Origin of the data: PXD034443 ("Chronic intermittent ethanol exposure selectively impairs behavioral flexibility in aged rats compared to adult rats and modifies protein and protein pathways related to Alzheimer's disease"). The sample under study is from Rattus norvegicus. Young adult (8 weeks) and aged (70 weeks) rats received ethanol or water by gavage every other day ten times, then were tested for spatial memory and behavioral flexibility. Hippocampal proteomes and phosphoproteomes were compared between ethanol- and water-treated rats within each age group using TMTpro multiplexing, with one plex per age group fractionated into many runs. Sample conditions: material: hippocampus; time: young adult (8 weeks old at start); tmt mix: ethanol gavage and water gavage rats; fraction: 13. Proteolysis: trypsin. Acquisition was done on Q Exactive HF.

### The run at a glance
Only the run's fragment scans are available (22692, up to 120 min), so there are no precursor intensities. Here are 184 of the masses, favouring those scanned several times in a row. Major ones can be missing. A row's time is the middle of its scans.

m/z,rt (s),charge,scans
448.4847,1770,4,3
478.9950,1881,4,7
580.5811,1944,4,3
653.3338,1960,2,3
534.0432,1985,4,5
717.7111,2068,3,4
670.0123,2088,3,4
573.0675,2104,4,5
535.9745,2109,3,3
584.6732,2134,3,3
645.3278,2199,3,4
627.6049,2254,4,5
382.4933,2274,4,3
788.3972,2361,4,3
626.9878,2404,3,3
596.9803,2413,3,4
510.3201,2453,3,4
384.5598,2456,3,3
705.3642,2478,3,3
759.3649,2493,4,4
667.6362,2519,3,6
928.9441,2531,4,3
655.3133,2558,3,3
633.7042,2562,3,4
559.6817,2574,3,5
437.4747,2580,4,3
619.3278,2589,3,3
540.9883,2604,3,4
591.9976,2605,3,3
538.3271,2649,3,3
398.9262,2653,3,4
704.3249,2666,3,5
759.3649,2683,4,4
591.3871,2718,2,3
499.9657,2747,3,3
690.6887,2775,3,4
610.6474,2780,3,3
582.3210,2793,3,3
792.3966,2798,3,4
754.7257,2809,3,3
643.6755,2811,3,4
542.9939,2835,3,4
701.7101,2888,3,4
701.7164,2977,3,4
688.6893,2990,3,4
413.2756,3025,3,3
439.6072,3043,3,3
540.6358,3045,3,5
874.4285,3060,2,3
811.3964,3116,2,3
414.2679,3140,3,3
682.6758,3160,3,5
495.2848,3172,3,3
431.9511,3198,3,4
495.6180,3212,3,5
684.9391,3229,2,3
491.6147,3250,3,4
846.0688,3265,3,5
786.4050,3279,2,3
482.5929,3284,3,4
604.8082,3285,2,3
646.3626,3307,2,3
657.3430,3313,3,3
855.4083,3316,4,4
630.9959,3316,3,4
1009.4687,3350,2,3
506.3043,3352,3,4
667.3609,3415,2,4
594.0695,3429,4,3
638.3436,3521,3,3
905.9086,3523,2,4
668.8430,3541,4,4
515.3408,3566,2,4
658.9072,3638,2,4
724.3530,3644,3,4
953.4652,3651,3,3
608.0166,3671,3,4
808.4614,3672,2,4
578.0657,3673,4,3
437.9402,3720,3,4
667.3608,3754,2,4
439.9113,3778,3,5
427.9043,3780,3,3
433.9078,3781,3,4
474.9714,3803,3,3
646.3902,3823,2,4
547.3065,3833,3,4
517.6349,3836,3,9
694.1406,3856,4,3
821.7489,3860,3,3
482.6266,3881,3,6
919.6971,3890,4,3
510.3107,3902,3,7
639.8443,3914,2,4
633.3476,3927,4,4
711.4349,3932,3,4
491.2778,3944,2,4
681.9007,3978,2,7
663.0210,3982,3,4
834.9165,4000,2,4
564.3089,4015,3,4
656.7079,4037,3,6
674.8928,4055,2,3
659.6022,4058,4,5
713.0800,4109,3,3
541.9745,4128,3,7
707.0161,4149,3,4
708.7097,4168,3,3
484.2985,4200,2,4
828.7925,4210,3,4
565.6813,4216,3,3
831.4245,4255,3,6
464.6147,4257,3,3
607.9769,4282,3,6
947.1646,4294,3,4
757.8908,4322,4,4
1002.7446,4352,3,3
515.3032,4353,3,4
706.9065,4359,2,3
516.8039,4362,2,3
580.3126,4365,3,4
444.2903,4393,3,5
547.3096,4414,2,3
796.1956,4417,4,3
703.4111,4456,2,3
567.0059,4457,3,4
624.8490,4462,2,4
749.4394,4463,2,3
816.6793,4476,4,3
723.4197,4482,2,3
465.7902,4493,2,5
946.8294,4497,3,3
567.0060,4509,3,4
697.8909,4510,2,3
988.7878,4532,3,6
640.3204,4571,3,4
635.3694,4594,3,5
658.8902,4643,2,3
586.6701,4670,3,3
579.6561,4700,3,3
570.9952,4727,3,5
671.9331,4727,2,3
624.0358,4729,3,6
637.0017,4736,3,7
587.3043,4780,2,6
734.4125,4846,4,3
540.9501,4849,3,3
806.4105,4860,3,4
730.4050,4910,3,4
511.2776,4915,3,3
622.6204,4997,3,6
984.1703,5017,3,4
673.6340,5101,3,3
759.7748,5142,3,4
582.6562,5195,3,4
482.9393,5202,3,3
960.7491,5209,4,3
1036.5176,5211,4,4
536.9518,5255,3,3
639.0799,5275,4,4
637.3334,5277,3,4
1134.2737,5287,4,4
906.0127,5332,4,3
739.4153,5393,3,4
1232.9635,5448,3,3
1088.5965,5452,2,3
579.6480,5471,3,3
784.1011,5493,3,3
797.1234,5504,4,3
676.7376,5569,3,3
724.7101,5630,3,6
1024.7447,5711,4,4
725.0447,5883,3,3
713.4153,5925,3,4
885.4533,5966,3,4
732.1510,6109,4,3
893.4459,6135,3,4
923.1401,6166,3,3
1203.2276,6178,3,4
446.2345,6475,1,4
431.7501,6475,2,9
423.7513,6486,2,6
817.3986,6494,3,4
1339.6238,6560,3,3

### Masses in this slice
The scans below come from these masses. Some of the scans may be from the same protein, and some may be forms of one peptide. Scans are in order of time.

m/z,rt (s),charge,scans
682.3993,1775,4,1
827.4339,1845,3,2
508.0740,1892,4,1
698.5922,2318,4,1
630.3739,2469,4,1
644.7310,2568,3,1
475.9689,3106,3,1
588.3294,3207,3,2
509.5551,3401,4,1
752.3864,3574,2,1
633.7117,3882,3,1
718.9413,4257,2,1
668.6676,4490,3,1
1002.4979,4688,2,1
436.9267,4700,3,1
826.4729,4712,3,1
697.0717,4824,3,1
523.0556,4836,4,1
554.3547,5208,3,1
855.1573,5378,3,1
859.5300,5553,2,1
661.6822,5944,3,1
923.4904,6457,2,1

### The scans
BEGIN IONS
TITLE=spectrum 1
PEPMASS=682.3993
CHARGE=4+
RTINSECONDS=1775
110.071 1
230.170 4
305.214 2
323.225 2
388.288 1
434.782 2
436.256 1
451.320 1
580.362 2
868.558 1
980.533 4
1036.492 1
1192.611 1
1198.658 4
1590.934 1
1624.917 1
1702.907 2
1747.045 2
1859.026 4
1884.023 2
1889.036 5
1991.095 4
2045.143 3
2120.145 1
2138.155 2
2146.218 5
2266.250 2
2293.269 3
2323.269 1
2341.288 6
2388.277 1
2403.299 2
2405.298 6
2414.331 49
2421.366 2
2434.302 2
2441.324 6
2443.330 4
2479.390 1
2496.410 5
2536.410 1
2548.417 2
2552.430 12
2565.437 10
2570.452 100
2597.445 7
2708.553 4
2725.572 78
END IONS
Proposed peptides:
  (+304.21)-MK(+304.21)PHK(+304.21)PDREDEK(+304.21) (90%)
Protein: Protein phosphatase 1E (Ppm1e, Q80Z30)
Matched peaks:
| m/z | ion |
|---|---|
| 980.533 | y5 |
| 1859.026 | y10 |
| 305.214 | whole tag |
| 1747.045 | b7 |
| 580.362 | y2 |
| 434.782 | b2++ |
| 451.320 | y1 |
| 1192.611 | y7 |
| 110.071 | H immonium |
| 868.558 | b2 |
| 1624.917 | y8 |
| 436.256 | b1 |

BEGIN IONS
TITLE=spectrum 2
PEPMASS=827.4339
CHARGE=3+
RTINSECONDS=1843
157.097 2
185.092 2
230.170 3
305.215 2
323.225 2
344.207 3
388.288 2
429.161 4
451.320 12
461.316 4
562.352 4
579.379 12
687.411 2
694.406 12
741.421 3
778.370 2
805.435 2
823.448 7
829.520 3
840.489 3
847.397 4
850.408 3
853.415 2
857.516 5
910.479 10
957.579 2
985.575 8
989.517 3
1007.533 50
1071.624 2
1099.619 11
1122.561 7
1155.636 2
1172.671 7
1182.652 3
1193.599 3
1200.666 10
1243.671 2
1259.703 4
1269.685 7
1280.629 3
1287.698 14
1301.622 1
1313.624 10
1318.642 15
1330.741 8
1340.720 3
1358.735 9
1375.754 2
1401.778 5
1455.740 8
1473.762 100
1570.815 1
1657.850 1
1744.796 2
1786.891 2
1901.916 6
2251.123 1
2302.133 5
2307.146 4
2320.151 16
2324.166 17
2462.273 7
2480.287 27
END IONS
Proposed peptides:
  (+304.21)-RPEAVQNTSADPSEDQK(+304.21) (99%)
Protein: cGMP-dependent 3',5'-cyclic phosphodiesterase (Pde2a, Q01062)
Matched peaks:
| m/z | ion |
|---|---|
| 1473.762 | b11 |
| 1007.533 | y6 |
| 2480.287 | prec |
| 1287.698 | b9 |
| 694.406 | y3 |
| 579.379 | y2 |
| 451.320 | y1 |
| 1099.619 | b7 |
| 1200.666 | b8 |
| 910.479 | y5 |
| 1358.735 | b10 |
| 1455.740 | b11-H2O |
| 985.575 | b6 |
| 1330.741 | a10 |
| 823.448 | y4 |
| 1269.685 | b9-H2O |
| 1172.671 | a8 |
| 1122.561 | y7 |
| 1901.916 | b15 |
| 857.516 | b5 |
| 1259.703 | a9 |
| 562.352 | y2-NH3 |
| 461.316 | b1 |
| 429.161 | int DPSE |
| 989.517 | y6-H2O |
| 829.520 | a5 |
| 1340.720 | b10-H2O |
| 1182.652 | b8-H2O |
| 1193.599 | y8 |
| 741.421 | b4-NH3 |
| 840.489 | b5-NH3 |
| 1280.629 | y9 |
| 344.207 | b3++ |
| 185.092 | int PS |
| 1071.624 | a7 |
| 305.215 | whole tag |
| 1786.891 | b14 |
| 957.579 | a6 |
| 805.435 | y4-H2O |
| 853.415 | y13-NH3++ |
| 687.411 | b3 |
| 157.097 | int PS-CO |
| 1657.850 | b13 |
| 1570.815 | b12 |

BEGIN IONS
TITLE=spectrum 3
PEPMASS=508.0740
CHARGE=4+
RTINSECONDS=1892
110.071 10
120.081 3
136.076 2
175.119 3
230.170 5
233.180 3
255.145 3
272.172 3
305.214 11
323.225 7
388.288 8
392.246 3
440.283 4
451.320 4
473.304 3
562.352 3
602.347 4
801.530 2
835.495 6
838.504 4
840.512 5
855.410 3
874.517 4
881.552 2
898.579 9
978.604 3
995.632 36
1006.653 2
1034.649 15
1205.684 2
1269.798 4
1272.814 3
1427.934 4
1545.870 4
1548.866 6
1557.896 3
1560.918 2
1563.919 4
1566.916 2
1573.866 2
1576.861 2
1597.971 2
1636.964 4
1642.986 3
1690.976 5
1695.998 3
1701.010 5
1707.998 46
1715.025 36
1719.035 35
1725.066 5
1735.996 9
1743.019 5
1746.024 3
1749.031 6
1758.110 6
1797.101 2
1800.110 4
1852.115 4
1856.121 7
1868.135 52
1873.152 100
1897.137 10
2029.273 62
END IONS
Proposed peptides:
  (+304.21)-PAEK(+304.21)PPPK(+304.21)PR (99%)
Protein: Hepatoma-derived growth factor-related protein 2 (Hdgfl2, Q925G1)
Matched peaks:
| m/z | ion |
|---|---|
| 2029.273 | prec |
| 995.632 | y6 |
| 1034.649 | b4 |
| 305.214 | whole tag |
| 898.579 | y5 |
| 1758.110 | b8 |
| 1427.934 | y7 |
| 602.347 | b3 |
| 175.119 | y1 |
| 978.604 | y6-NH3 |
| 272.172 | y2 |
| 473.304 | b2 |
| 255.145 | y2-NH3 |
| 881.552 | y5-NH3 |
| 801.530 | y4 |
| 1006.653 | a4 |

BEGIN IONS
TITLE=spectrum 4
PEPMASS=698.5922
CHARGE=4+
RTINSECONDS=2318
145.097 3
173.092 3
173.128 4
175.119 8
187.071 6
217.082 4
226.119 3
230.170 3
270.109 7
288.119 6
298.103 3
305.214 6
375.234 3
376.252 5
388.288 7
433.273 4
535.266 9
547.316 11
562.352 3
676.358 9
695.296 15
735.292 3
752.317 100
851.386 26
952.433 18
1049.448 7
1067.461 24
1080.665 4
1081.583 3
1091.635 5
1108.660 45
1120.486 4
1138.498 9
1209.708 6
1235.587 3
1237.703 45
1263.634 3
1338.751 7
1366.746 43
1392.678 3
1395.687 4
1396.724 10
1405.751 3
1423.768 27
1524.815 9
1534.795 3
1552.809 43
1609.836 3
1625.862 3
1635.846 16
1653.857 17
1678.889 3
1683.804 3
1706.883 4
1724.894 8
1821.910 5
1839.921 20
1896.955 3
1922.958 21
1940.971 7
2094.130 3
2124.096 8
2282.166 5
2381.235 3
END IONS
Proposed peptides:
  (+304.21)-AGNEK(+304.21)EEGETADTVGC(+57.02)C(+57.02)SLR (99%)
Protein: DNA topoisomerase 1 (Top1, Q9WUL0)
Matched peaks:
| m/z | ion |
|---|---|
| 752.317 | y6 |
| 1237.703 | b6 |
| 1108.660 | b5 |
| 1552.809 | b9 |
| 1366.746 | b7 |
| 1423.768 | b8 |
| 851.386 | y7 |
| 1067.461 | y9 |
| 1922.958 | b13-H2O |
| 1839.921 | b12 |
| 952.433 | y8 |
| 1653.857 | b10 |
| 1635.846 | b10-H2O |
| 695.296 | y5 |
| 547.316 | b3 |
| 676.358 | b4 |
| 535.266 | y4 |
| 1138.498 | y10 |
| 1524.815 | a9 |
| 1724.894 | b11 |
| 175.119 | y1 |
| 1049.448 | y9-H2O |
| 1338.751 | a7 |
| 270.109 | int GET-H2O |
| 1940.971 | b13 |
| 288.119 | int GET |
| 305.214 | whole tag |
| 187.071 | int EG |
| 1209.708 | a6 |
| 376.252 | b1 |
| 1821.910 | b12-H2O |
| 1091.635 | b5-NH3 |
| 1080.665 | a5 |
| 1706.883 | b11-H2O |
| 433.273 | b2 |
| 1120.486 | y10-H2O |
| 217.082 | int DT |
| 1534.795 | b9-H2O |
| 1625.862 | a10 |
| 173.092 | int TA |
| 735.292 | y6-NH3 |
| 375.234 | y3 |
| 145.097 | int TA-CO |
| 562.352 | int EK(+304.21) |
| 1405.751 | b8-H2O |

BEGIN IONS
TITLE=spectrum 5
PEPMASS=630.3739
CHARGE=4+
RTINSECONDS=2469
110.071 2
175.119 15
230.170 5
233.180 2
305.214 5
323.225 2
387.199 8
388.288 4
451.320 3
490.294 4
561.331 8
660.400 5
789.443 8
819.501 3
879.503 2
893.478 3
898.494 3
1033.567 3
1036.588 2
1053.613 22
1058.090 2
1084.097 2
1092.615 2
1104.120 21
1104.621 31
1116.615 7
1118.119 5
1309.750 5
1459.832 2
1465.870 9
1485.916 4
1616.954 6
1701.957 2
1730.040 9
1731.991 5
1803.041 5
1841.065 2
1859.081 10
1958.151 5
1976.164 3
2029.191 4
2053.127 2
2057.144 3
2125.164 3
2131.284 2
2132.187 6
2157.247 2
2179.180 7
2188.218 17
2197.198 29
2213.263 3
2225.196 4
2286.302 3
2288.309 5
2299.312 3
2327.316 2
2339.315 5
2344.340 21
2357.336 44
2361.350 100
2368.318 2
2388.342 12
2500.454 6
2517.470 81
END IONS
Proposed peptides:
  (+304.21)-GQAVELMK(+304.21)PHK(+304.21)PDR (99%)
Protein: Protein phosphatase 1E (Ppm1e, Q80Z30)
Matched peaks:
| m/z | ion |
|---|---|
| 1053.613 | y6 |
| 175.119 | y1 |
| 1859.081 | y10 |
| 1730.040 | y9 |
| 1465.870 | b8 |
| 561.331 | b3 |
| 387.199 | y3 |
| 789.443 | b5 |
| 1616.954 | y8 |
| 660.400 | b4 |
| 1958.151 | y11 |
| 305.214 | whole tag |
| 490.294 | b2 |
| 2029.191 | y12 |
| 1485.916 | y7 |
| 1033.567 | b7 |
| 819.501 | y4 |
| 879.503 | int PHK(+304.21)PD |
| 2157.247 | y13 |
| 1036.588 | y6-NH3 |
| 110.071 | H immonium |
| 1841.065 | y10-H2O |

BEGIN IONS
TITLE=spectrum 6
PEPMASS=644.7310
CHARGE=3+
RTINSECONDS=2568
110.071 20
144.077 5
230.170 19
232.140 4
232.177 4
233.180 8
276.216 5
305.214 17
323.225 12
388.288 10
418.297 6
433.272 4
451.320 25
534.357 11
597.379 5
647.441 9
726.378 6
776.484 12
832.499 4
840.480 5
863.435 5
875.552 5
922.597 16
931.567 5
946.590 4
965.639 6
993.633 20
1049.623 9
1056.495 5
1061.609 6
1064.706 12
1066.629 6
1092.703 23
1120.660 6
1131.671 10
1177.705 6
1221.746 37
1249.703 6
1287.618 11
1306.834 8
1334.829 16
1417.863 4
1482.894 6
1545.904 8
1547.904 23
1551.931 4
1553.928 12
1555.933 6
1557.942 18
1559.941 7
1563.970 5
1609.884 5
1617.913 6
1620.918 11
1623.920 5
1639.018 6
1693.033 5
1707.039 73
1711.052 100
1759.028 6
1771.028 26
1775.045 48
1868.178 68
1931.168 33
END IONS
Proposed peptides:
  (+304.21)-K(+304.21)GQAVELM(+15.99)K(+304.21) (99%)
Protein: Protein phosphatase 1E (Ppm1e, Q80Z30)
Matched peaks:
| m/z | ion |
|---|---|
| 1221.746 | b6 |
| 451.320 | y1 |
| 1092.703 | b5 |
| 993.633 | b4 |
| 305.214 | whole tag |
| 1334.829 | b7 |
| 922.597 | b3 |
| 1064.706 | a5 |
| 776.484 | y4-CH4SO |
| 534.357 | y2-CH4SO |
| 1131.671 | y8-CH4SO |
| 647.441 | y3-CH4SO |
| 1306.834 | a7 |
| 965.639 | a4 |
| 840.480 | y4 |
| 875.552 | y5-CH4SO |
| 946.590 | y6-CH4SO |
| 1417.863 | b8-CH4SO |

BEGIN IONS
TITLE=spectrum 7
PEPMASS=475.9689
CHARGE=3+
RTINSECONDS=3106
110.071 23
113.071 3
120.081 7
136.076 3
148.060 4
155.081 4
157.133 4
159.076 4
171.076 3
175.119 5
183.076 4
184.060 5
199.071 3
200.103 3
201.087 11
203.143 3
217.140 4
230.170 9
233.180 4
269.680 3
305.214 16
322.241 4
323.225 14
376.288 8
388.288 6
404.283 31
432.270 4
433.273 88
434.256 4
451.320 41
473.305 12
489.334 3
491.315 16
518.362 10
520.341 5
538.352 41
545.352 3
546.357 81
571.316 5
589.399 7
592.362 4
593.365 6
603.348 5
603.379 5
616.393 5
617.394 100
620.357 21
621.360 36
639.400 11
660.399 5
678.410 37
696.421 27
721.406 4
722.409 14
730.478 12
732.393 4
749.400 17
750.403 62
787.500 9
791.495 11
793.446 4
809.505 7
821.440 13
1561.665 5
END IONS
Proposed peptides:
  (+304.21)-QIALGTSK(+304.21) (99%)
Protein: DNA topoisomerase 1 (Top1, Q9WUL0)
Matched peaks:
| m/z | ion |
|---|---|
| 617.394 | b3 |
| 433.273 | b1 |
| 546.357 | b2 |
| 451.320 | y1 |
| 538.352 | y2 |
| 678.410 | y4-H2O |
| 696.421 | y4 |
| 305.214 | whole tag |
| 730.478 | b4 |
| 791.495 | y5-H2O |
| 639.400 | y3 |
| 518.362 | a2 |
| 787.500 | b5 |
| 809.505 | y5 |
| 589.399 | a3 |
| 520.341 | y2-H2O |
| 159.076 | int GT |
| 269.680 | y2++ |

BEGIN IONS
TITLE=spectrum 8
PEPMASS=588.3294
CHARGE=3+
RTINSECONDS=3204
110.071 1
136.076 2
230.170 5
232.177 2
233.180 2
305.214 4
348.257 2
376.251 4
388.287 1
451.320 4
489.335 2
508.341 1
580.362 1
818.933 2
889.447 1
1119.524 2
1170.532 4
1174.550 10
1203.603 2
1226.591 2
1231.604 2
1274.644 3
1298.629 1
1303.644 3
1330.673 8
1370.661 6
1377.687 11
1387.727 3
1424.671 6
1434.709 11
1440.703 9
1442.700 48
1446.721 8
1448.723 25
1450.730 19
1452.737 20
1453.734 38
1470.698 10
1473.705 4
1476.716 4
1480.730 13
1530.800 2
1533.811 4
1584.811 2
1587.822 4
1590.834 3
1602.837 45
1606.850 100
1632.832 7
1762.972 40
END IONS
Proposed peptides: none found

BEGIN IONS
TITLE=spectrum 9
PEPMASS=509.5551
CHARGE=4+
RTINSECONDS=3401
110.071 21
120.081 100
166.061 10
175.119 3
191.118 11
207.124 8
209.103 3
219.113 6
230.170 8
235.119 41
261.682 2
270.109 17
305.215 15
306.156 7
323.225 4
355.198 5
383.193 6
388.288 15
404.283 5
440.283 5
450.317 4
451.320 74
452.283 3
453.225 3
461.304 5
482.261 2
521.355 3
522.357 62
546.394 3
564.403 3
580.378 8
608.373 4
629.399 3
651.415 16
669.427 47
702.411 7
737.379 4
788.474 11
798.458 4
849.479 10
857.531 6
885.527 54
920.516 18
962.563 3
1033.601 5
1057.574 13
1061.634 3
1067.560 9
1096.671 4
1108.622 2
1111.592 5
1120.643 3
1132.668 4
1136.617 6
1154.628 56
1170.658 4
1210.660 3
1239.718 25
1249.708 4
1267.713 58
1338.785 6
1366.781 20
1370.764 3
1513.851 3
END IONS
Proposed peptides:
  PHAFK(+304.21)PGDLVFAK(+304.21) (98%)
Protein: Hepatoma-derived growth factor-related protein 2 (Hdgfl2, Q925G1)
Matched peaks:
| m/z | ion |
|---|---|
| 120.081 | F immonium |
| 451.320 | y1 |
| 522.357 | y2 |
| 1267.713 | b9 |
| 1154.628 | b8 |
| 885.527 | b5 |
| 669.427 | y3 |
| 235.119 | b2 |
| 1239.718 | a9 |
| 110.071 | H immonium |
| 1366.781 | b10 |
| 270.109 | int PGD |
| 651.415 | y3-H2O |
| 305.215 | whole tag |
| 191.118 | int AF-CO |
| 788.474 | int HAFK(+304.21) |
| 580.378 | int FK(+304.21) |
| 207.124 | a2 |
| 306.156 | b3 |
| 702.411 | int K(+304.21)PGD |
| 857.531 | a5 |
| 1136.617 | b8-H2O |
| 1338.785 | a10 |
| 219.113 | int AF |
| 383.193 | int PGDL |
| 1249.708 | b9-H2O |
| 1132.668 | y8-H2O |
| 209.103 | int HA |
| 453.225 | b4 |
| 1513.851 | b11 |
| 482.261 | int PGDLV |
| 261.682 | y2++ |

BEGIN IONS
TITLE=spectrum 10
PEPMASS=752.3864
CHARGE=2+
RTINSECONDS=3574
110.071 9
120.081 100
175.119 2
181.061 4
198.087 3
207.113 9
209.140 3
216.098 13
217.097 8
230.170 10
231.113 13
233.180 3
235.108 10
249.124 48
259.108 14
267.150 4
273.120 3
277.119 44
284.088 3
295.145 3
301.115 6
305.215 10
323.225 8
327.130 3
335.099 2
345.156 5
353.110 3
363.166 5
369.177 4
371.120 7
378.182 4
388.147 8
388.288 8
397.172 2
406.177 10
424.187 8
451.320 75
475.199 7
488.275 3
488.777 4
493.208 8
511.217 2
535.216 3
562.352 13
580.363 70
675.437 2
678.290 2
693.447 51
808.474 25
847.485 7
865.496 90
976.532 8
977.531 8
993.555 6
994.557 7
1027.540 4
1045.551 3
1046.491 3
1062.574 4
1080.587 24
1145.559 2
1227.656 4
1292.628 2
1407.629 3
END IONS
Proposed peptides:
  EFFSQGDLEK(+304.21) (99%)
Protein: cGMP-dependent 3',5'-cyclic phosphodiesterase (Pde2a, Q01062)
Matched peaks:
| m/z | ion |
|---|---|
| 120.081 | F immonium |
| 865.496 | y5 |
| 451.320 | y1 |
| 580.363 | y2 |
| 693.447 | y3 |
| 249.124 | a2 |
| 277.119 | b2 |
| 808.474 | y4 |
| 1080.587 | y7 |
| 259.108 | b2-H2O |
| 562.352 | y2-H2O |
| 216.098 | int SQ |
| 406.177 | b3-H2O |
| 235.108 | int FS |
| 305.215 | whole tag |
| 207.113 | int FS-CO |
| 977.531 | y6-NH3 isotope |
| 424.187 | b3 |
| 493.208 | b4-H2O |
| 388.147 | int SQGD |
| 976.532 | y6-NH3 |
| 217.097 | int FS-H2O |
| 994.557 | y6 isotope |
| 847.485 | y5-H2O |
| 993.555 | y6 |
| 301.115 | int QGD |
| 363.166 | int FSQ |
| 345.156 | int FSQ-H2O |
| 267.150 | int FF-CO |
| 1227.656 | y8 |
| 488.777 | y6-H2O++ isotope |
| 1062.574 | y7-H2O |
| 488.275 | y6-H2O++ |
| 273.120 | int SQG |
| 295.145 | int FF |
| 198.087 | int SQ-H2O |
| 675.437 | y3-H2O |
| 678.290 | b6-H2O |
| 511.217 | b4 |

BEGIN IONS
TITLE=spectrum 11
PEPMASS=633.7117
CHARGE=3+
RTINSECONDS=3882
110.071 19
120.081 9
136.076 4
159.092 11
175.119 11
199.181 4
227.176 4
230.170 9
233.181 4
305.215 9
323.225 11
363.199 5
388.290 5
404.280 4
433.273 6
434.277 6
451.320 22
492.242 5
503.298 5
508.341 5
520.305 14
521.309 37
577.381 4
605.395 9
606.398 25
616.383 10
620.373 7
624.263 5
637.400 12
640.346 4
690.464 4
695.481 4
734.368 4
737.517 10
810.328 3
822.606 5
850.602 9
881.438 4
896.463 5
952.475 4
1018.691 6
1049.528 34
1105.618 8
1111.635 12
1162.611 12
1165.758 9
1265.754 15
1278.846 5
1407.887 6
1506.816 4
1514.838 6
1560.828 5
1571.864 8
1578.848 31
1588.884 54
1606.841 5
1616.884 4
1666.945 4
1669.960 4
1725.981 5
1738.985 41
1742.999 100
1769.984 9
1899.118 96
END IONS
Proposed peptides:
  (+304.21)-K(+304.21)LPAFLEETSR (99%)
Protein: Plexin-B3 (Plxnb3, D3ZLH5)
Matched peaks:
| m/z | ion |
|---|---|
| 1899.118 | prec |
| 1049.528 | y9 |
| 1162.611 | y10 |
| 175.119 | y1 |
| 737.517 | b1 |
| 120.081 | F immonium |
| 850.602 | b2 |
| 305.215 | whole tag |
| 1165.758 | b5 |
| 1018.691 | b4 |
| 1407.887 | b7 |
| 363.199 | y3 |
| 492.242 | y4 |
| 822.606 | a2 |
| 1278.846 | b6 |
| 881.438 | y7 |
| 734.368 | y6 |
| 952.475 | y8 |

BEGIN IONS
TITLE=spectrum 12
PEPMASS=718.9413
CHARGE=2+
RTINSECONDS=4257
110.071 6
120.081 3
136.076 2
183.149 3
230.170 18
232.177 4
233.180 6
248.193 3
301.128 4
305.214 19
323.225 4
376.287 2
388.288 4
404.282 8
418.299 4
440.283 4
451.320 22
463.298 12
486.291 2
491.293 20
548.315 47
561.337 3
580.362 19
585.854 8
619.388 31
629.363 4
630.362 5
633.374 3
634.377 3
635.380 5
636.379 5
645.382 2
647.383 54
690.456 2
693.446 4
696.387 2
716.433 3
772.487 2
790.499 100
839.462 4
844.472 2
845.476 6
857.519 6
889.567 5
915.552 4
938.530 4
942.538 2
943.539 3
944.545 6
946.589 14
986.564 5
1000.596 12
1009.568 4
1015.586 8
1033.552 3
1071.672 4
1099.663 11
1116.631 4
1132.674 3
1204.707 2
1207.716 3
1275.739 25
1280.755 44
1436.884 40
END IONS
Proposed peptides:
  (+304.21)-WGVPIEK(+304.21) (99%)
Protein: DNA topoisomerase 1 (Top1, Q9WUL0)
Matched peaks:
| m/z | ion |
|---|---|
| 790.499 | y4 |
| 647.383 | b3 |
| 548.315 | b2 |
| 1436.884 | prec |
| 619.388 | a3 |
| 451.320 | y1 |
| 491.293 | b1 |
| 305.214 | whole tag |
| 580.362 | y2 |
| 946.589 | y6 |
| 463.298 | a1 |
| 857.519 | b5 |
| 889.567 | y5 |
| 986.564 | b6 |
| 693.446 | y3 |
| 772.487 | y4-H2O |

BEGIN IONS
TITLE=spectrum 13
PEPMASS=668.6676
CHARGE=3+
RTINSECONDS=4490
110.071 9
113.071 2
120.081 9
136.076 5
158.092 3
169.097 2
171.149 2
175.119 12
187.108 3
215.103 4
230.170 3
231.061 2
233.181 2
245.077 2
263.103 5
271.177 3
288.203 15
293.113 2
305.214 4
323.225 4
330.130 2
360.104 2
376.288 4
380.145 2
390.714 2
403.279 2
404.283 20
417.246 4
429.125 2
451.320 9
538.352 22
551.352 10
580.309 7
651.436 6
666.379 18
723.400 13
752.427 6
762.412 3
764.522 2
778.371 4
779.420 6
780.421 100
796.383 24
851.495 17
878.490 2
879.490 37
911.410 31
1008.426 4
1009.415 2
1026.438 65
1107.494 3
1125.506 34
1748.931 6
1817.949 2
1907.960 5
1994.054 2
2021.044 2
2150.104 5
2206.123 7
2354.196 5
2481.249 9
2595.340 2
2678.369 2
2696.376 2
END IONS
Proposed peptides:
  (+304.21)-VFDGGVVDDESYEIR (99%)
Protein: cGMP-dependent 3',5'-cyclic phosphodiesterase (Pde2a, Q01062)
Matched peaks:
| m/z | ion |
|---|---|
| 780.421 | b5 |
| 1026.438 | y8 |
| 879.490 | b6 |
| 1125.506 | y9 |
| 911.410 | y7 |
| 796.383 | y6 |
| 404.283 | b1 |
| 666.379 | b3 |
| 851.495 | a6 |
| 288.203 | y2 |
| 723.400 | b4 |
| 175.119 | y1 |
| 551.352 | b2 |
| 120.081 | F immonium |
| 580.309 | y4 |
| 752.427 | a5 |
| 136.076 | Y immonium |
| 263.103 | int FD |
| 778.371 | y6-H2O |
| 1008.426 | y8-H2O |
| 417.246 | y3 |
| 305.214 | whole tag |
| 376.288 | a1 |
| 215.103 | int VD |
| 762.412 | b5-H2O |
| 271.177 | y2-NH3 |
| 187.108 | int VD-CO |
| 1107.494 | y9-H2O |
| 158.092 | y1-NH3 |
| 330.130 | int VDD |
| 1009.415 | y8-NH3 |
| 231.061 | int DD |
| 245.077 | int DE |
| 360.104 | int DDE |
| 380.145 | int ESY |
| 293.113 | int YE |

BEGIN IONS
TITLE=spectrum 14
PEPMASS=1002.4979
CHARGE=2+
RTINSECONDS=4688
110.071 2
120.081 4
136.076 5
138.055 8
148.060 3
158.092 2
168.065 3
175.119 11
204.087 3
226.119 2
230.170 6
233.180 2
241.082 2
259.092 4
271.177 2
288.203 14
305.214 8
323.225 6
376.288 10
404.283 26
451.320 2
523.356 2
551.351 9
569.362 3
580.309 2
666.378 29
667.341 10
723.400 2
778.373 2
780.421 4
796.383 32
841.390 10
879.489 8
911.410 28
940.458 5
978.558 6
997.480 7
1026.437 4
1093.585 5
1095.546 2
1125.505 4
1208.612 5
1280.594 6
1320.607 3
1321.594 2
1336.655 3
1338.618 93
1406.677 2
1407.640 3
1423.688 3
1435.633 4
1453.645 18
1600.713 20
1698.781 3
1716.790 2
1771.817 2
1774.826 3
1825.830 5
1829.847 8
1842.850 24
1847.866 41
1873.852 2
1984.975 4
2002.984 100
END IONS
The same neutral mass as scan 13, at another charge, but 3 min later. Recurring here: scan 13's b6, y1, y2, y4, y6, y7, y8 and y9.
Proposed peptides:
  (+304.21)-VFDGGVVDDESYEIR (99%)
Protein: cGMP-dependent 3',5'-cyclic phosphodiesterase (Pde2a, Q01062)
Matched peaks:
| m/z | ion |
|---|---|
| 1338.618 | y12 |
| 796.383 | y6 |
| 666.378 | b3 |
| 911.410 | y7 |
| 404.283 | b1 |
| 1600.713 | y14 |
| 1453.645 | y13 |
| 288.203 | y2 |
| 175.119 | y1 |
| 376.288 | a1 |
| 667.341 | y5 |
| 551.351 | b2 |
| 305.214 | whole tag |
| 879.489 | b6 |
| 978.558 | b7 |
| 1208.612 | b9 |
| 136.076 | Y immonium |
| 1093.585 | b8 |
| 1026.437 | y8 |
| 1125.505 | y9 |
| 120.081 | F immonium |
| 1435.633 | y13-H2O |
| 780.421 | b5 |
| 1698.781 | b13-H2O |
| 1320.607 | y12-H2O |
| 1716.790 | b13 |
| 271.177 | y2-NH3 |
| 723.400 | b4 |
| 523.356 | a2 |
| 778.373 | y6-H2O |
| 1406.677 | b11-H2O |
| 158.092 | y1-NH3 |
| 580.309 | y4 |
| 1321.594 | y12-NH3 |

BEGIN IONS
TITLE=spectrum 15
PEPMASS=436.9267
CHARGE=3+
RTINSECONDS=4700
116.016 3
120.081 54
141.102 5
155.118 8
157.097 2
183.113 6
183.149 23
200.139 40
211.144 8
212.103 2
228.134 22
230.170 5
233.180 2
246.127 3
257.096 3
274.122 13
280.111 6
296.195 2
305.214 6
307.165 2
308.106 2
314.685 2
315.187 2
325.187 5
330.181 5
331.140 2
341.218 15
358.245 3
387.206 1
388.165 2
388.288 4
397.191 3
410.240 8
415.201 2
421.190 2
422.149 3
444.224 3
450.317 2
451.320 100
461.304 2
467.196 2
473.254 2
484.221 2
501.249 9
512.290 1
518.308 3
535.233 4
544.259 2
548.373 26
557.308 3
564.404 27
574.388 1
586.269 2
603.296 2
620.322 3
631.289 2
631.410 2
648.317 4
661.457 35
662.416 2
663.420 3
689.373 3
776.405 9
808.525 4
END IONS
Proposed peptides:
  NILC(+57.02)FPIK(+304.21) (99%)
Protein: cGMP-dependent 3',5'-cyclic phosphodiesterase (Pde2a, Q01062)
Matched peaks:
| m/z | ion |
|---|---|
| 451.320 | y1 |
| 120.081 | F immonium |
| 200.139 | a2 |
| 661.457 | y3 |
| 564.404 | y2 |
| 183.149 | int PI-CO |
| 228.134 | b2 |
| 341.218 | b3 |
| 274.122 | int LC(+57.02) |
| 501.249 | b4 |
| 211.144 | int PI |
| 305.214 | whole tag |
| 280.111 | int C(+57.02)F-CO |
| 808.525 | y4 |
| 648.317 | b5 |
| 620.322 | a5 |
| 246.127 | int LC(+57.02)-CO |
| 308.106 | int C(+57.02)F |
| 421.190 | int LC(+57.02)F |
| 473.254 | a4 |
| 631.289 | b5-NH3 |
| 484.221 | b4-NH3 |
| 387.206 | int ILC(+57.02) |

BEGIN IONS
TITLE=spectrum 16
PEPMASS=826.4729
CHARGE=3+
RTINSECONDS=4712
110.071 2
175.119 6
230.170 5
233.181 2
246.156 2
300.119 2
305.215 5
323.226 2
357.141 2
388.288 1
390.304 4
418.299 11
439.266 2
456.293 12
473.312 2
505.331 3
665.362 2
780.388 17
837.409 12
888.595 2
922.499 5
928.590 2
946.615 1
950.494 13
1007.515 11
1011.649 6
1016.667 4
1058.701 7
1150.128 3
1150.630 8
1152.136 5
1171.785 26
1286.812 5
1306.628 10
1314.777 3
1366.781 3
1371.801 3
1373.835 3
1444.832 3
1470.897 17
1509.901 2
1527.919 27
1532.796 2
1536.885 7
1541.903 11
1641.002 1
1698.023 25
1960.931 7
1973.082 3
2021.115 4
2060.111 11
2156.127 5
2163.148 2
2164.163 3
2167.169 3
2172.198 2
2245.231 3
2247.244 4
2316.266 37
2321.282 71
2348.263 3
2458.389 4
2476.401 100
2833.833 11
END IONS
Proposed peptides:
  (+304.21)-LSC(+57.02)DGLGPSDLLGK(+304.21)PLAR (99%)
Protein: cGMP-dependent 3',5'-cyclic phosphodiesterase (Pde2a, Q01062)
Matched peaks:
| m/z | ion |
|---|---|
| 1527.919 | y12 |
| 1171.785 | y8 |
| 1698.023 | y14 |
| 780.388 | b4 |
| 1470.897 | y11 |
| 950.494 | b6 |
| 456.293 | y4 |
| 837.409 | b5 |
| 418.299 | b1 |
| 1007.515 | b7 |
| 2060.111 | y17 |
| 1306.628 | b10 |
| 1058.701 | y7 |
| 175.119 | y1 |
| 1286.812 | y9 |
| 922.499 | a6 |
| 305.215 | whole tag |
| 390.304 | a1 |
| 1973.082 | y16 |
| 505.331 | b2 |
| 1373.835 | y10 |
| 928.590 | y6-NH3 |
| 439.266 | y4-NH3 |
| 357.141 | int GPSD |
| 1509.901 | y12-H2O |
| 665.362 | b3 |
| 300.119 | int PSD |
| 1532.796 | b12 |
| 246.156 | y2 |
| 888.595 | y5 |
| 473.312 | y6++ |
| 1641.002 | y13 |

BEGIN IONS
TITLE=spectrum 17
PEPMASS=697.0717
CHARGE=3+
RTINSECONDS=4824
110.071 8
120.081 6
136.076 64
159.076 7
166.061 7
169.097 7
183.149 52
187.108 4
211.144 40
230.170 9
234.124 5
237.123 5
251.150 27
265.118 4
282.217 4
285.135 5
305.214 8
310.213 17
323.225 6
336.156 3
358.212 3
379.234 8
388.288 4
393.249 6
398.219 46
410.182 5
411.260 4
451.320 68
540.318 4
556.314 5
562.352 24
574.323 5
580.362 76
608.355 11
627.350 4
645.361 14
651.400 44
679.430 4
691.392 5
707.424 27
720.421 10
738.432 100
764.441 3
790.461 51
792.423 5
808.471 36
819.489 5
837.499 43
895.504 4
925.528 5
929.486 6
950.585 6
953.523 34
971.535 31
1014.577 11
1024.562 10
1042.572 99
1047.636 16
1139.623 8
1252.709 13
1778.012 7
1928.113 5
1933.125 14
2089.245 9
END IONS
Proposed peptides:
  IHFPLVTYAPIVSAEK(+304.21) (99%)
Protein: Tubulin alpha-8 chain (Tuba8, Q6AY56)
Matched peaks:
| m/z | ion |
|---|---|
| 738.432 | y4 |
| 1042.572 | b9 |
| 580.362 | y2 |
| 451.320 | y1 |
| 136.076 | Y immonium |
| 183.149 | int PL-CO |
| 790.461 | b7-H2O |
| 398.219 | b3 |
| 651.400 | y3 |
| 837.499 | y5 |
| 211.144 | int PL |
| 808.471 | b7 |
| 953.523 | b8-H2O |
| 971.535 | b8 |
| 251.150 | b2 |
| 707.424 | b6 |
| 562.352 | y2-H2O |
| 310.213 | int PLV |
| 1047.636 | y7 |
| 645.361 | int PLVTYA |
| 1252.709 | b11 |
| 608.355 | b5 |
| 1014.577 | a9 |
| 1024.562 | b9-H2O |
| 720.421 | y4-H2O |
| 1139.623 | b10 |
| 110.071 | H immonium |
| 305.214 | whole tag |
| 169.097 | int AP |
| 159.076 | int SA |
| 120.081 | F immonium |
| 950.585 | y6 |
| 574.323 | int PLVTY |
| 691.392 | prec-NH3+++ |
| 237.123 | int TY-CO |
| 819.489 | y5-H2O |
| 285.135 | int HF |
| 265.118 | int TY |
| 679.430 | a6 |
| 187.108 | int VS |
| 411.260 | int PLVT |
| 358.212 | int FPL |
| 336.156 | int TYA |

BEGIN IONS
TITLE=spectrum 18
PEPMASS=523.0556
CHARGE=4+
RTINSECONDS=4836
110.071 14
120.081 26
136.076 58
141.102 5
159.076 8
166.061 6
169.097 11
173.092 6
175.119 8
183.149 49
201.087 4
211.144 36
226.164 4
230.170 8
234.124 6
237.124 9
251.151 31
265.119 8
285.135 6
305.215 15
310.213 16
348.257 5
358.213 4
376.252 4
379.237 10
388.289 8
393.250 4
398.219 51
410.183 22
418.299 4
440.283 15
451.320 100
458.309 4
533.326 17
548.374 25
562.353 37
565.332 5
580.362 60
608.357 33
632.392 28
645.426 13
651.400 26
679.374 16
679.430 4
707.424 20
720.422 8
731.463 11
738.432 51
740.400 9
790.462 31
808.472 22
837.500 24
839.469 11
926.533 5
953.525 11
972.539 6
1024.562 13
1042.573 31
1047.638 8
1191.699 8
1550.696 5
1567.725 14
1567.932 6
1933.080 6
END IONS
Same neutral mass as scan 17, in a different charge state and at about the same time. Recurring here: scan 17's b7, b9, y1, y2, y3, y4, y5 and y7.
Proposed peptides:
  IHFPLVTYAPIVSAEK(+304.21) (99%)
Protein: Tubulin alpha-8 chain (Tuba8, Q6AY56)
Matched peaks:
| m/z | ion |
|---|---|
| 451.320 | y1 |
| 580.362 | y2 |
| 136.076 | Y immonium |
| 738.432 | y4 |
| 398.219 | b3 |
| 183.149 | int PL-CO |
| 562.353 | y2-H2O |
| 211.144 | int PL |
| 608.357 | b5 |
| 1042.573 | b9 |
| 790.462 | b7-H2O |
| 251.151 | b2 |
| 120.081 | F immonium |
| 651.400 | y3 |
| 837.500 | y5 |
| 808.472 | b7 |
| 707.424 | b6 |
| 310.213 | int PLV |
| 305.215 | whole tag |
| 110.071 | H immonium |
| 1024.562 | b9-H2O |
| 169.097 | int AP |
| 953.525 | b8-H2O |
| 237.124 | int TY-CO |
| 159.076 | int SA |
| 265.119 | int TY |
| 720.422 | y4-H2O |
| 1047.638 | y7 |
| 285.135 | int HF |
| 173.092 | int AE-CO |
| 141.102 | int AP-CO |
| 358.213 | int FPL |
| 679.430 | a6 |
| 226.164 | y1++ |
| 201.087 | int AE |

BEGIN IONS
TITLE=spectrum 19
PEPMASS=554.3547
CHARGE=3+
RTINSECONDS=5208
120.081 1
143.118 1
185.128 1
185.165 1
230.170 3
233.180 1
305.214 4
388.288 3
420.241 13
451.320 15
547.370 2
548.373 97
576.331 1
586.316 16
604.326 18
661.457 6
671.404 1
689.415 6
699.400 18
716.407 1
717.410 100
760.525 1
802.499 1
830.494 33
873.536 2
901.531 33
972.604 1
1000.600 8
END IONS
Proposed peptides:
  (+304.21)-DPSLLAVIPK(+304.21) (99%)
Protein: Exportin-5 (Xpo5, A0A8I6AKL8)
Matched peaks:
| m/z | ion |
|---|---|
| 717.410 | b4 |
| 548.373 | y2 |
| 901.531 | b6 |
| 830.494 | b5 |
| 604.326 | b3 |
| 699.400 | b4-H2O |
| 586.316 | b3-H2O |
| 451.320 | y1 |
| 420.241 | b1 |
| 1000.600 | b7 |
| 661.457 | y3 |
| 689.415 | a4 |
| 305.214 | whole tag |
| 873.536 | a6 |
| 802.499 | a5 |
| 185.128 | int LA |
| 760.525 | y4 |
| 972.604 | a7 |
| 576.331 | a3 |

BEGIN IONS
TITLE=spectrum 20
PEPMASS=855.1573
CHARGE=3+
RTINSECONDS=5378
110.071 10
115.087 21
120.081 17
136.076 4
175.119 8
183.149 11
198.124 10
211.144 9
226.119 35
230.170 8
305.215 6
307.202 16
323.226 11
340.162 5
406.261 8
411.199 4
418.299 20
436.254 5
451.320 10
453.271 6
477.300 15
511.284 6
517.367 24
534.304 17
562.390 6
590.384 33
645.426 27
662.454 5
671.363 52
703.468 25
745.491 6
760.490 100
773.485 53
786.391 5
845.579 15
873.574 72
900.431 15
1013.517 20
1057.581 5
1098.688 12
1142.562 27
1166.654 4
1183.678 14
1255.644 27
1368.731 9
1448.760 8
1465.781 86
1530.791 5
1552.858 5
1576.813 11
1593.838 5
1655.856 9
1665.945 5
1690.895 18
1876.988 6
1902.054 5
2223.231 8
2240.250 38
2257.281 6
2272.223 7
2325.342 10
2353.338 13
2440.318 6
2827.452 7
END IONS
Proposed peptides:
  (+304.21)-TAILGLPQPLLEINDHPVYR (99%)
Protein: Exportin-5 (Xpo5, A0A8I6AKL8)
Matched peaks:
| m/z | ion |
|---|---|
| 760.490 | b5 |
| 1465.781 | y12 |
| 873.574 | b6 |
| 671.363 | y5 |
| 226.119 | int PQ |
| 590.384 | b3 |
| 1142.562 | y9 |
| 1255.644 | y10 |
| 703.468 | b4 |
| 1013.517 | y8 |
| 1690.895 | y14 |
| 534.304 | y4 |
| 845.579 | a6 |
| 477.300 | b2 |
| 900.431 | y7 |
| 1098.688 | b8 |
| 1576.813 | y13-NH3 |
| 183.149 | int LP-CO |
| 110.071 | H immonium |
| 198.124 | int PQ-CO |
| 211.144 | int LP |
| 1368.731 | y11 |
| 1448.760 | y12-NH3 |
| 406.261 | b1 |
| 175.119 | y1 |
| 453.271 | int PLLE |
| 305.215 | whole tag |
| 562.390 | a3 |
| 1593.838 | y13 |
| 436.254 | int LPQP |
| 786.391 | y6 |
| 136.076 | Y immonium |

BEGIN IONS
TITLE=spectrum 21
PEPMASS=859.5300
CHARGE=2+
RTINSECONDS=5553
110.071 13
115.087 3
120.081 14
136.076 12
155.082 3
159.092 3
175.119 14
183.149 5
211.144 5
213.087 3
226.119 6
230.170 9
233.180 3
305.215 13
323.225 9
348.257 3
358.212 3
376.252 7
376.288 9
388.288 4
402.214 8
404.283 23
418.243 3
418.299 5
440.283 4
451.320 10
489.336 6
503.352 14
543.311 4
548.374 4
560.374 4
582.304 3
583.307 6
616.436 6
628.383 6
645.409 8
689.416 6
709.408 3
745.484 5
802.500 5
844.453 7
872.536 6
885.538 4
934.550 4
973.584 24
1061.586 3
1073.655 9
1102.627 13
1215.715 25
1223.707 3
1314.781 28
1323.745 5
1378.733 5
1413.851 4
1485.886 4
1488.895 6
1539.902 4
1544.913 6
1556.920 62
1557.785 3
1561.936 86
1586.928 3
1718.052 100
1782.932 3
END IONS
Proposed peptides:
  (+304.21)-VVIETGAVPIFIR (99%)
Protein: Importin subunit alpha-6 (Kpna5, Q56R16)
Matched peaks:
| m/z | ion |
|---|---|
| 1718.052 | prec |
| 1314.781 | y12 |
| 1215.715 | y11 |
| 973.584 | y9 |
| 404.283 | b1 |
| 503.352 | b2 |
| 175.119 | y1 |
| 120.081 | F immonium |
| 1102.627 | y10 |
| 305.215 | whole tag |
| 1073.655 | b8 |
| 376.288 | a1 |
| 645.409 | y5 |
| 616.436 | b3 |
| 628.383 | y5-NH3 |
| 872.536 | y8 |
| 745.484 | b4 |
| 885.538 | b6-H2O |
| 418.243 | y3-NH3 |
| 358.212 | int PIF |

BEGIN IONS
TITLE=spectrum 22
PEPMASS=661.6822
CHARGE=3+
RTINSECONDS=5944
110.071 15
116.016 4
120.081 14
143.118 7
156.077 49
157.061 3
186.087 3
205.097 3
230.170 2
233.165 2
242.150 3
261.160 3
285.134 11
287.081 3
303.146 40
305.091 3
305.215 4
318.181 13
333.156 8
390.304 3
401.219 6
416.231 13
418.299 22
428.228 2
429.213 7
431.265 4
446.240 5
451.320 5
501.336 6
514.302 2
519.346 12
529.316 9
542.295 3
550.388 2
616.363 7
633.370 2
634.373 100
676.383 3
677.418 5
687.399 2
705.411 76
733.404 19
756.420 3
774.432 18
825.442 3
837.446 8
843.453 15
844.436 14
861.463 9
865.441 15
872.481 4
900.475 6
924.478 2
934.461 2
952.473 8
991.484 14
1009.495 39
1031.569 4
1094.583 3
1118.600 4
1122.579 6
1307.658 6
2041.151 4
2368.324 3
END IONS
Proposed peptides:
  (+304.21)-LTDAC(+57.02)SGLQGFLIFH (99%)
Protein: Tubulin alpha-8 chain (Tuba8, Q6AY56)
Matched peaks:
| m/z | ion |
|---|---|
| 634.373 | b3 |
| 705.411 | b4 |
| 156.077 | y1 |
| 303.146 | y2 |
| 1009.495 | b7 |
| 418.299 | b1 |
| 733.404 | y6 |
| 865.441 | b5 |
| 110.071 | H immonium |
| 991.484 | b7-H2O |
| 844.436 | y7-NH3 |
| 120.081 | F immonium |
| 416.231 | y3 |
| 318.181 | int GFL |
| 519.346 | b2 |
| 285.134 | y2-H2O |
| 529.316 | y4 |
| 861.463 | y7 |
| 952.473 | b6 |
| 333.156 | int QGF |
| 837.446 | a5 |
| 616.363 | b3-H2O |
| 1307.658 | b10 |
| 501.336 | b2-H2O |
| 1122.579 | b8 |
| 677.418 | a4 |
| 446.240 | int LQGF |
| 305.215 | whole tag |
| 1031.569 | y9 |
| 1118.600 | y10 |
| 431.265 | int GFLI |
| 205.097 | int GF |
| 242.150 | int LQ |
| 287.081 | int C(+57.02)SG-H2O |
| 676.383 | y5 |
| 261.160 | int FL |
| 186.087 | int QG |
| 390.304 | a1 |
| 1094.583 | a8 |
| 305.091 | int C(+57.02)SG |
| 934.461 | b6-H2O |
| 924.478 | a6 |
| 687.399 | b4-H2O |
| 233.165 | int FL-CO |

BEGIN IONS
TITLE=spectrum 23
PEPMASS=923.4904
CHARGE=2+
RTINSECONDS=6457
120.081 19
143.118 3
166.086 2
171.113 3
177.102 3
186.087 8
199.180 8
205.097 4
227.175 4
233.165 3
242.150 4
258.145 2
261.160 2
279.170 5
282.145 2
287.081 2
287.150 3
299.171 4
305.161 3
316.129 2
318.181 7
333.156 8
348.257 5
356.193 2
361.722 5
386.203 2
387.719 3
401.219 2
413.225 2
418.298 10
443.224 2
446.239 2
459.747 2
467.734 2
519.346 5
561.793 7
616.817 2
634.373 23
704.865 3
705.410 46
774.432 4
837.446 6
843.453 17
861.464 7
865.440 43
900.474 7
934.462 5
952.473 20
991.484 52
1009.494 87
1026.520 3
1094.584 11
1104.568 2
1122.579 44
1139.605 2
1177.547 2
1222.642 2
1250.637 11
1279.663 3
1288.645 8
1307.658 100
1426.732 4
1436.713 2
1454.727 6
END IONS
Relative to scan 22, the neutral mass is about 137.06 Da lighter. Recurring here: scan 22's b2, b3, b4, b5, b6, b7, b8 and b10. Moved by the same mass: that scan's y2 to 166.086 (y1 here), y3 to 279.170 (y2 here).
Proposed peptides:
  (+304.21)-LTDAC(+57.02)SGLQGFLIF (99%)
Protein: Tubulin alpha-8 chain (Tuba8, Q6AY56)
Matched peaks:
| m/z | ion |
|---|---|
| 1307.658 | b10 |
| 1009.494 | b7 |
| 991.484 | b7-H2O |
| 705.410 | b4 |
| 1122.579 | b8 |
| 865.440 | b5 |
| 634.373 | b3 |
| 952.473 | b6 |
| 120.081 | F immonium |
| 1250.637 | b9 |
| 1094.584 | a8 |
| 418.298 | b1 |
| 186.087 | int QG |
| 333.156 | int QGF |
| 199.180 | int LI-CO |
| 318.181 | int GFL |
| 837.446 | a5 |
| 1454.727 | b11 |
| 279.170 | y2 |
| 519.346 | b2 |
| 934.462 | b6-H2O |
| 205.097 | int GF |
| 242.150 | int LQ |
| 227.175 | int LI |
| 299.171 | int GLQ |
| 1426.732 | a11 |
| 143.118 | int GL-CO |
| 177.102 | int GF-CO |
| 1279.663 | a10 |
| 171.113 | int GL |
| 261.160 | y2-H2O |
| 386.203 | int SGLQ |
| 166.086 | y1 |
| 258.145 | int SGL |
| 1436.713 | b11-H2O |
| 1104.568 | b8-H2O |
| 446.239 | int LQGF |
| 356.193 | int GLQG |
| 1222.642 | a9 |

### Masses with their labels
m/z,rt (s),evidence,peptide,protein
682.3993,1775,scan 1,(+304.21)-MK(+304.21)PHK(+304.21)PDREDEK(+304.21),Ppm1e
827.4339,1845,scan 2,(+304.21)-RPEAVQNTSADPSEDQK(+304.21),Pde2a
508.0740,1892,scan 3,(+304.21)-PAEK(+304.21)PPPK(+304.21)PR,Hdgfl2
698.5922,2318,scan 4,(+304.21)-AGNEK(+304.21)EEGETADTVGC(+57.02)C(+57.02)SLR,Top1
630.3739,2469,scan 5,(+304.21)-GQAVELMK(+304.21)PHK(+304.21)PDR,Ppm1e
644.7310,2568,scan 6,(+304.21)-K(+304.21)GQAVELM(+15.99)K(+304.21),Ppm1e
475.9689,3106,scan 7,(+304.21)-QIALGTSK(+304.21),Top1
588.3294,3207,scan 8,no label,-
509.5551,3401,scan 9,PHAFK(+304.21)PGDLVFAK(+304.21),Hdgfl2
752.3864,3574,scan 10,EFFSQGDLEK(+304.21),Pde2a
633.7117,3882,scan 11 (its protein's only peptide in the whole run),(+304.21)-K(+304.21)LPAFLEETSR,Plxnb3 (rests on one peptide)
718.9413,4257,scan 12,(+304.21)-WGVPIEK(+304.21),Top1
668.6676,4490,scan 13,(+304.21)-VFDGGVVDDESYEIR,Pde2a
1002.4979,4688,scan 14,(+304.21)-VFDGGVVDDESYEIR,Pde2a
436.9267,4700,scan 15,NILC(+57.02)FPIK(+304.21),Pde2a
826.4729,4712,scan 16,(+304.21)-LSC(+57.02)DGLGPSDLLGK(+304.21)PLAR,Pde2a
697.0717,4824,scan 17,IHFPLVTYAPIVSAEK(+304.21),Tuba8
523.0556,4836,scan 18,IHFPLVTYAPIVSAEK(+304.21),Tuba8
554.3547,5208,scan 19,(+304.21)-DPSLLAVIPK(+304.21),Xpo5
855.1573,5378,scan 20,(+304.21)-TAILGLPQPLLEINDHPVYR,Xpo5
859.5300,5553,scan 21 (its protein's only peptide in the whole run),(+304.21)-VVIETGAVPIFIR,Kpna5 (rests on one peptide)
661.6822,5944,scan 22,(+304.21)-LTDAC(+57.02)SGLQGFLIFH,Tuba8
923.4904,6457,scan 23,(+304.21)-LTDAC(+57.02)SGLQGFLIF,Tuba8

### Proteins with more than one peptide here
- Scans 1, 5 and 6: 3 peptides of Protein phosphatase 1E (Ppm1e, Q80Z30). These scans cover residues 354-372 of its 750 residues.
- Scans 2, 10, 13, 14, 15 and 16: 5 peptides of cGMP-dependent 3',5'-cyclic phosphodiesterase (Pde2a, Q01062). These scans cover residues 108-125, 189-205, 432-446, 489-496 and 817-826 of its 928 residues.
- Scans 3 and 9: 2 peptides of Hepatoma-derived growth factor-related protein 2 (Hdgfl2, Q925G1). These scans cover residues 2-14 and 281-290 of its 669 residues.
- Scans 4, 7 and 12: 3 peptides of DNA topoisomerase 1 (Top1, Q9WUL0). These scans cover residues 491-510, 715-722 and 738-744 of its 767 residues.
- Scans 17, 18, 22 and 23: 3 peptides of Tubulin alpha-8 chain (Tuba8, Q6AY56). These scans cover residues 125-139 and 265-280 of its 449 residues.
- Scans 19 and 20: 2 peptides of Exportin-5 (Xpo5, A0A8I6AKL8). These scans cover residues 387-396 and 828-847 of its 1221 residues.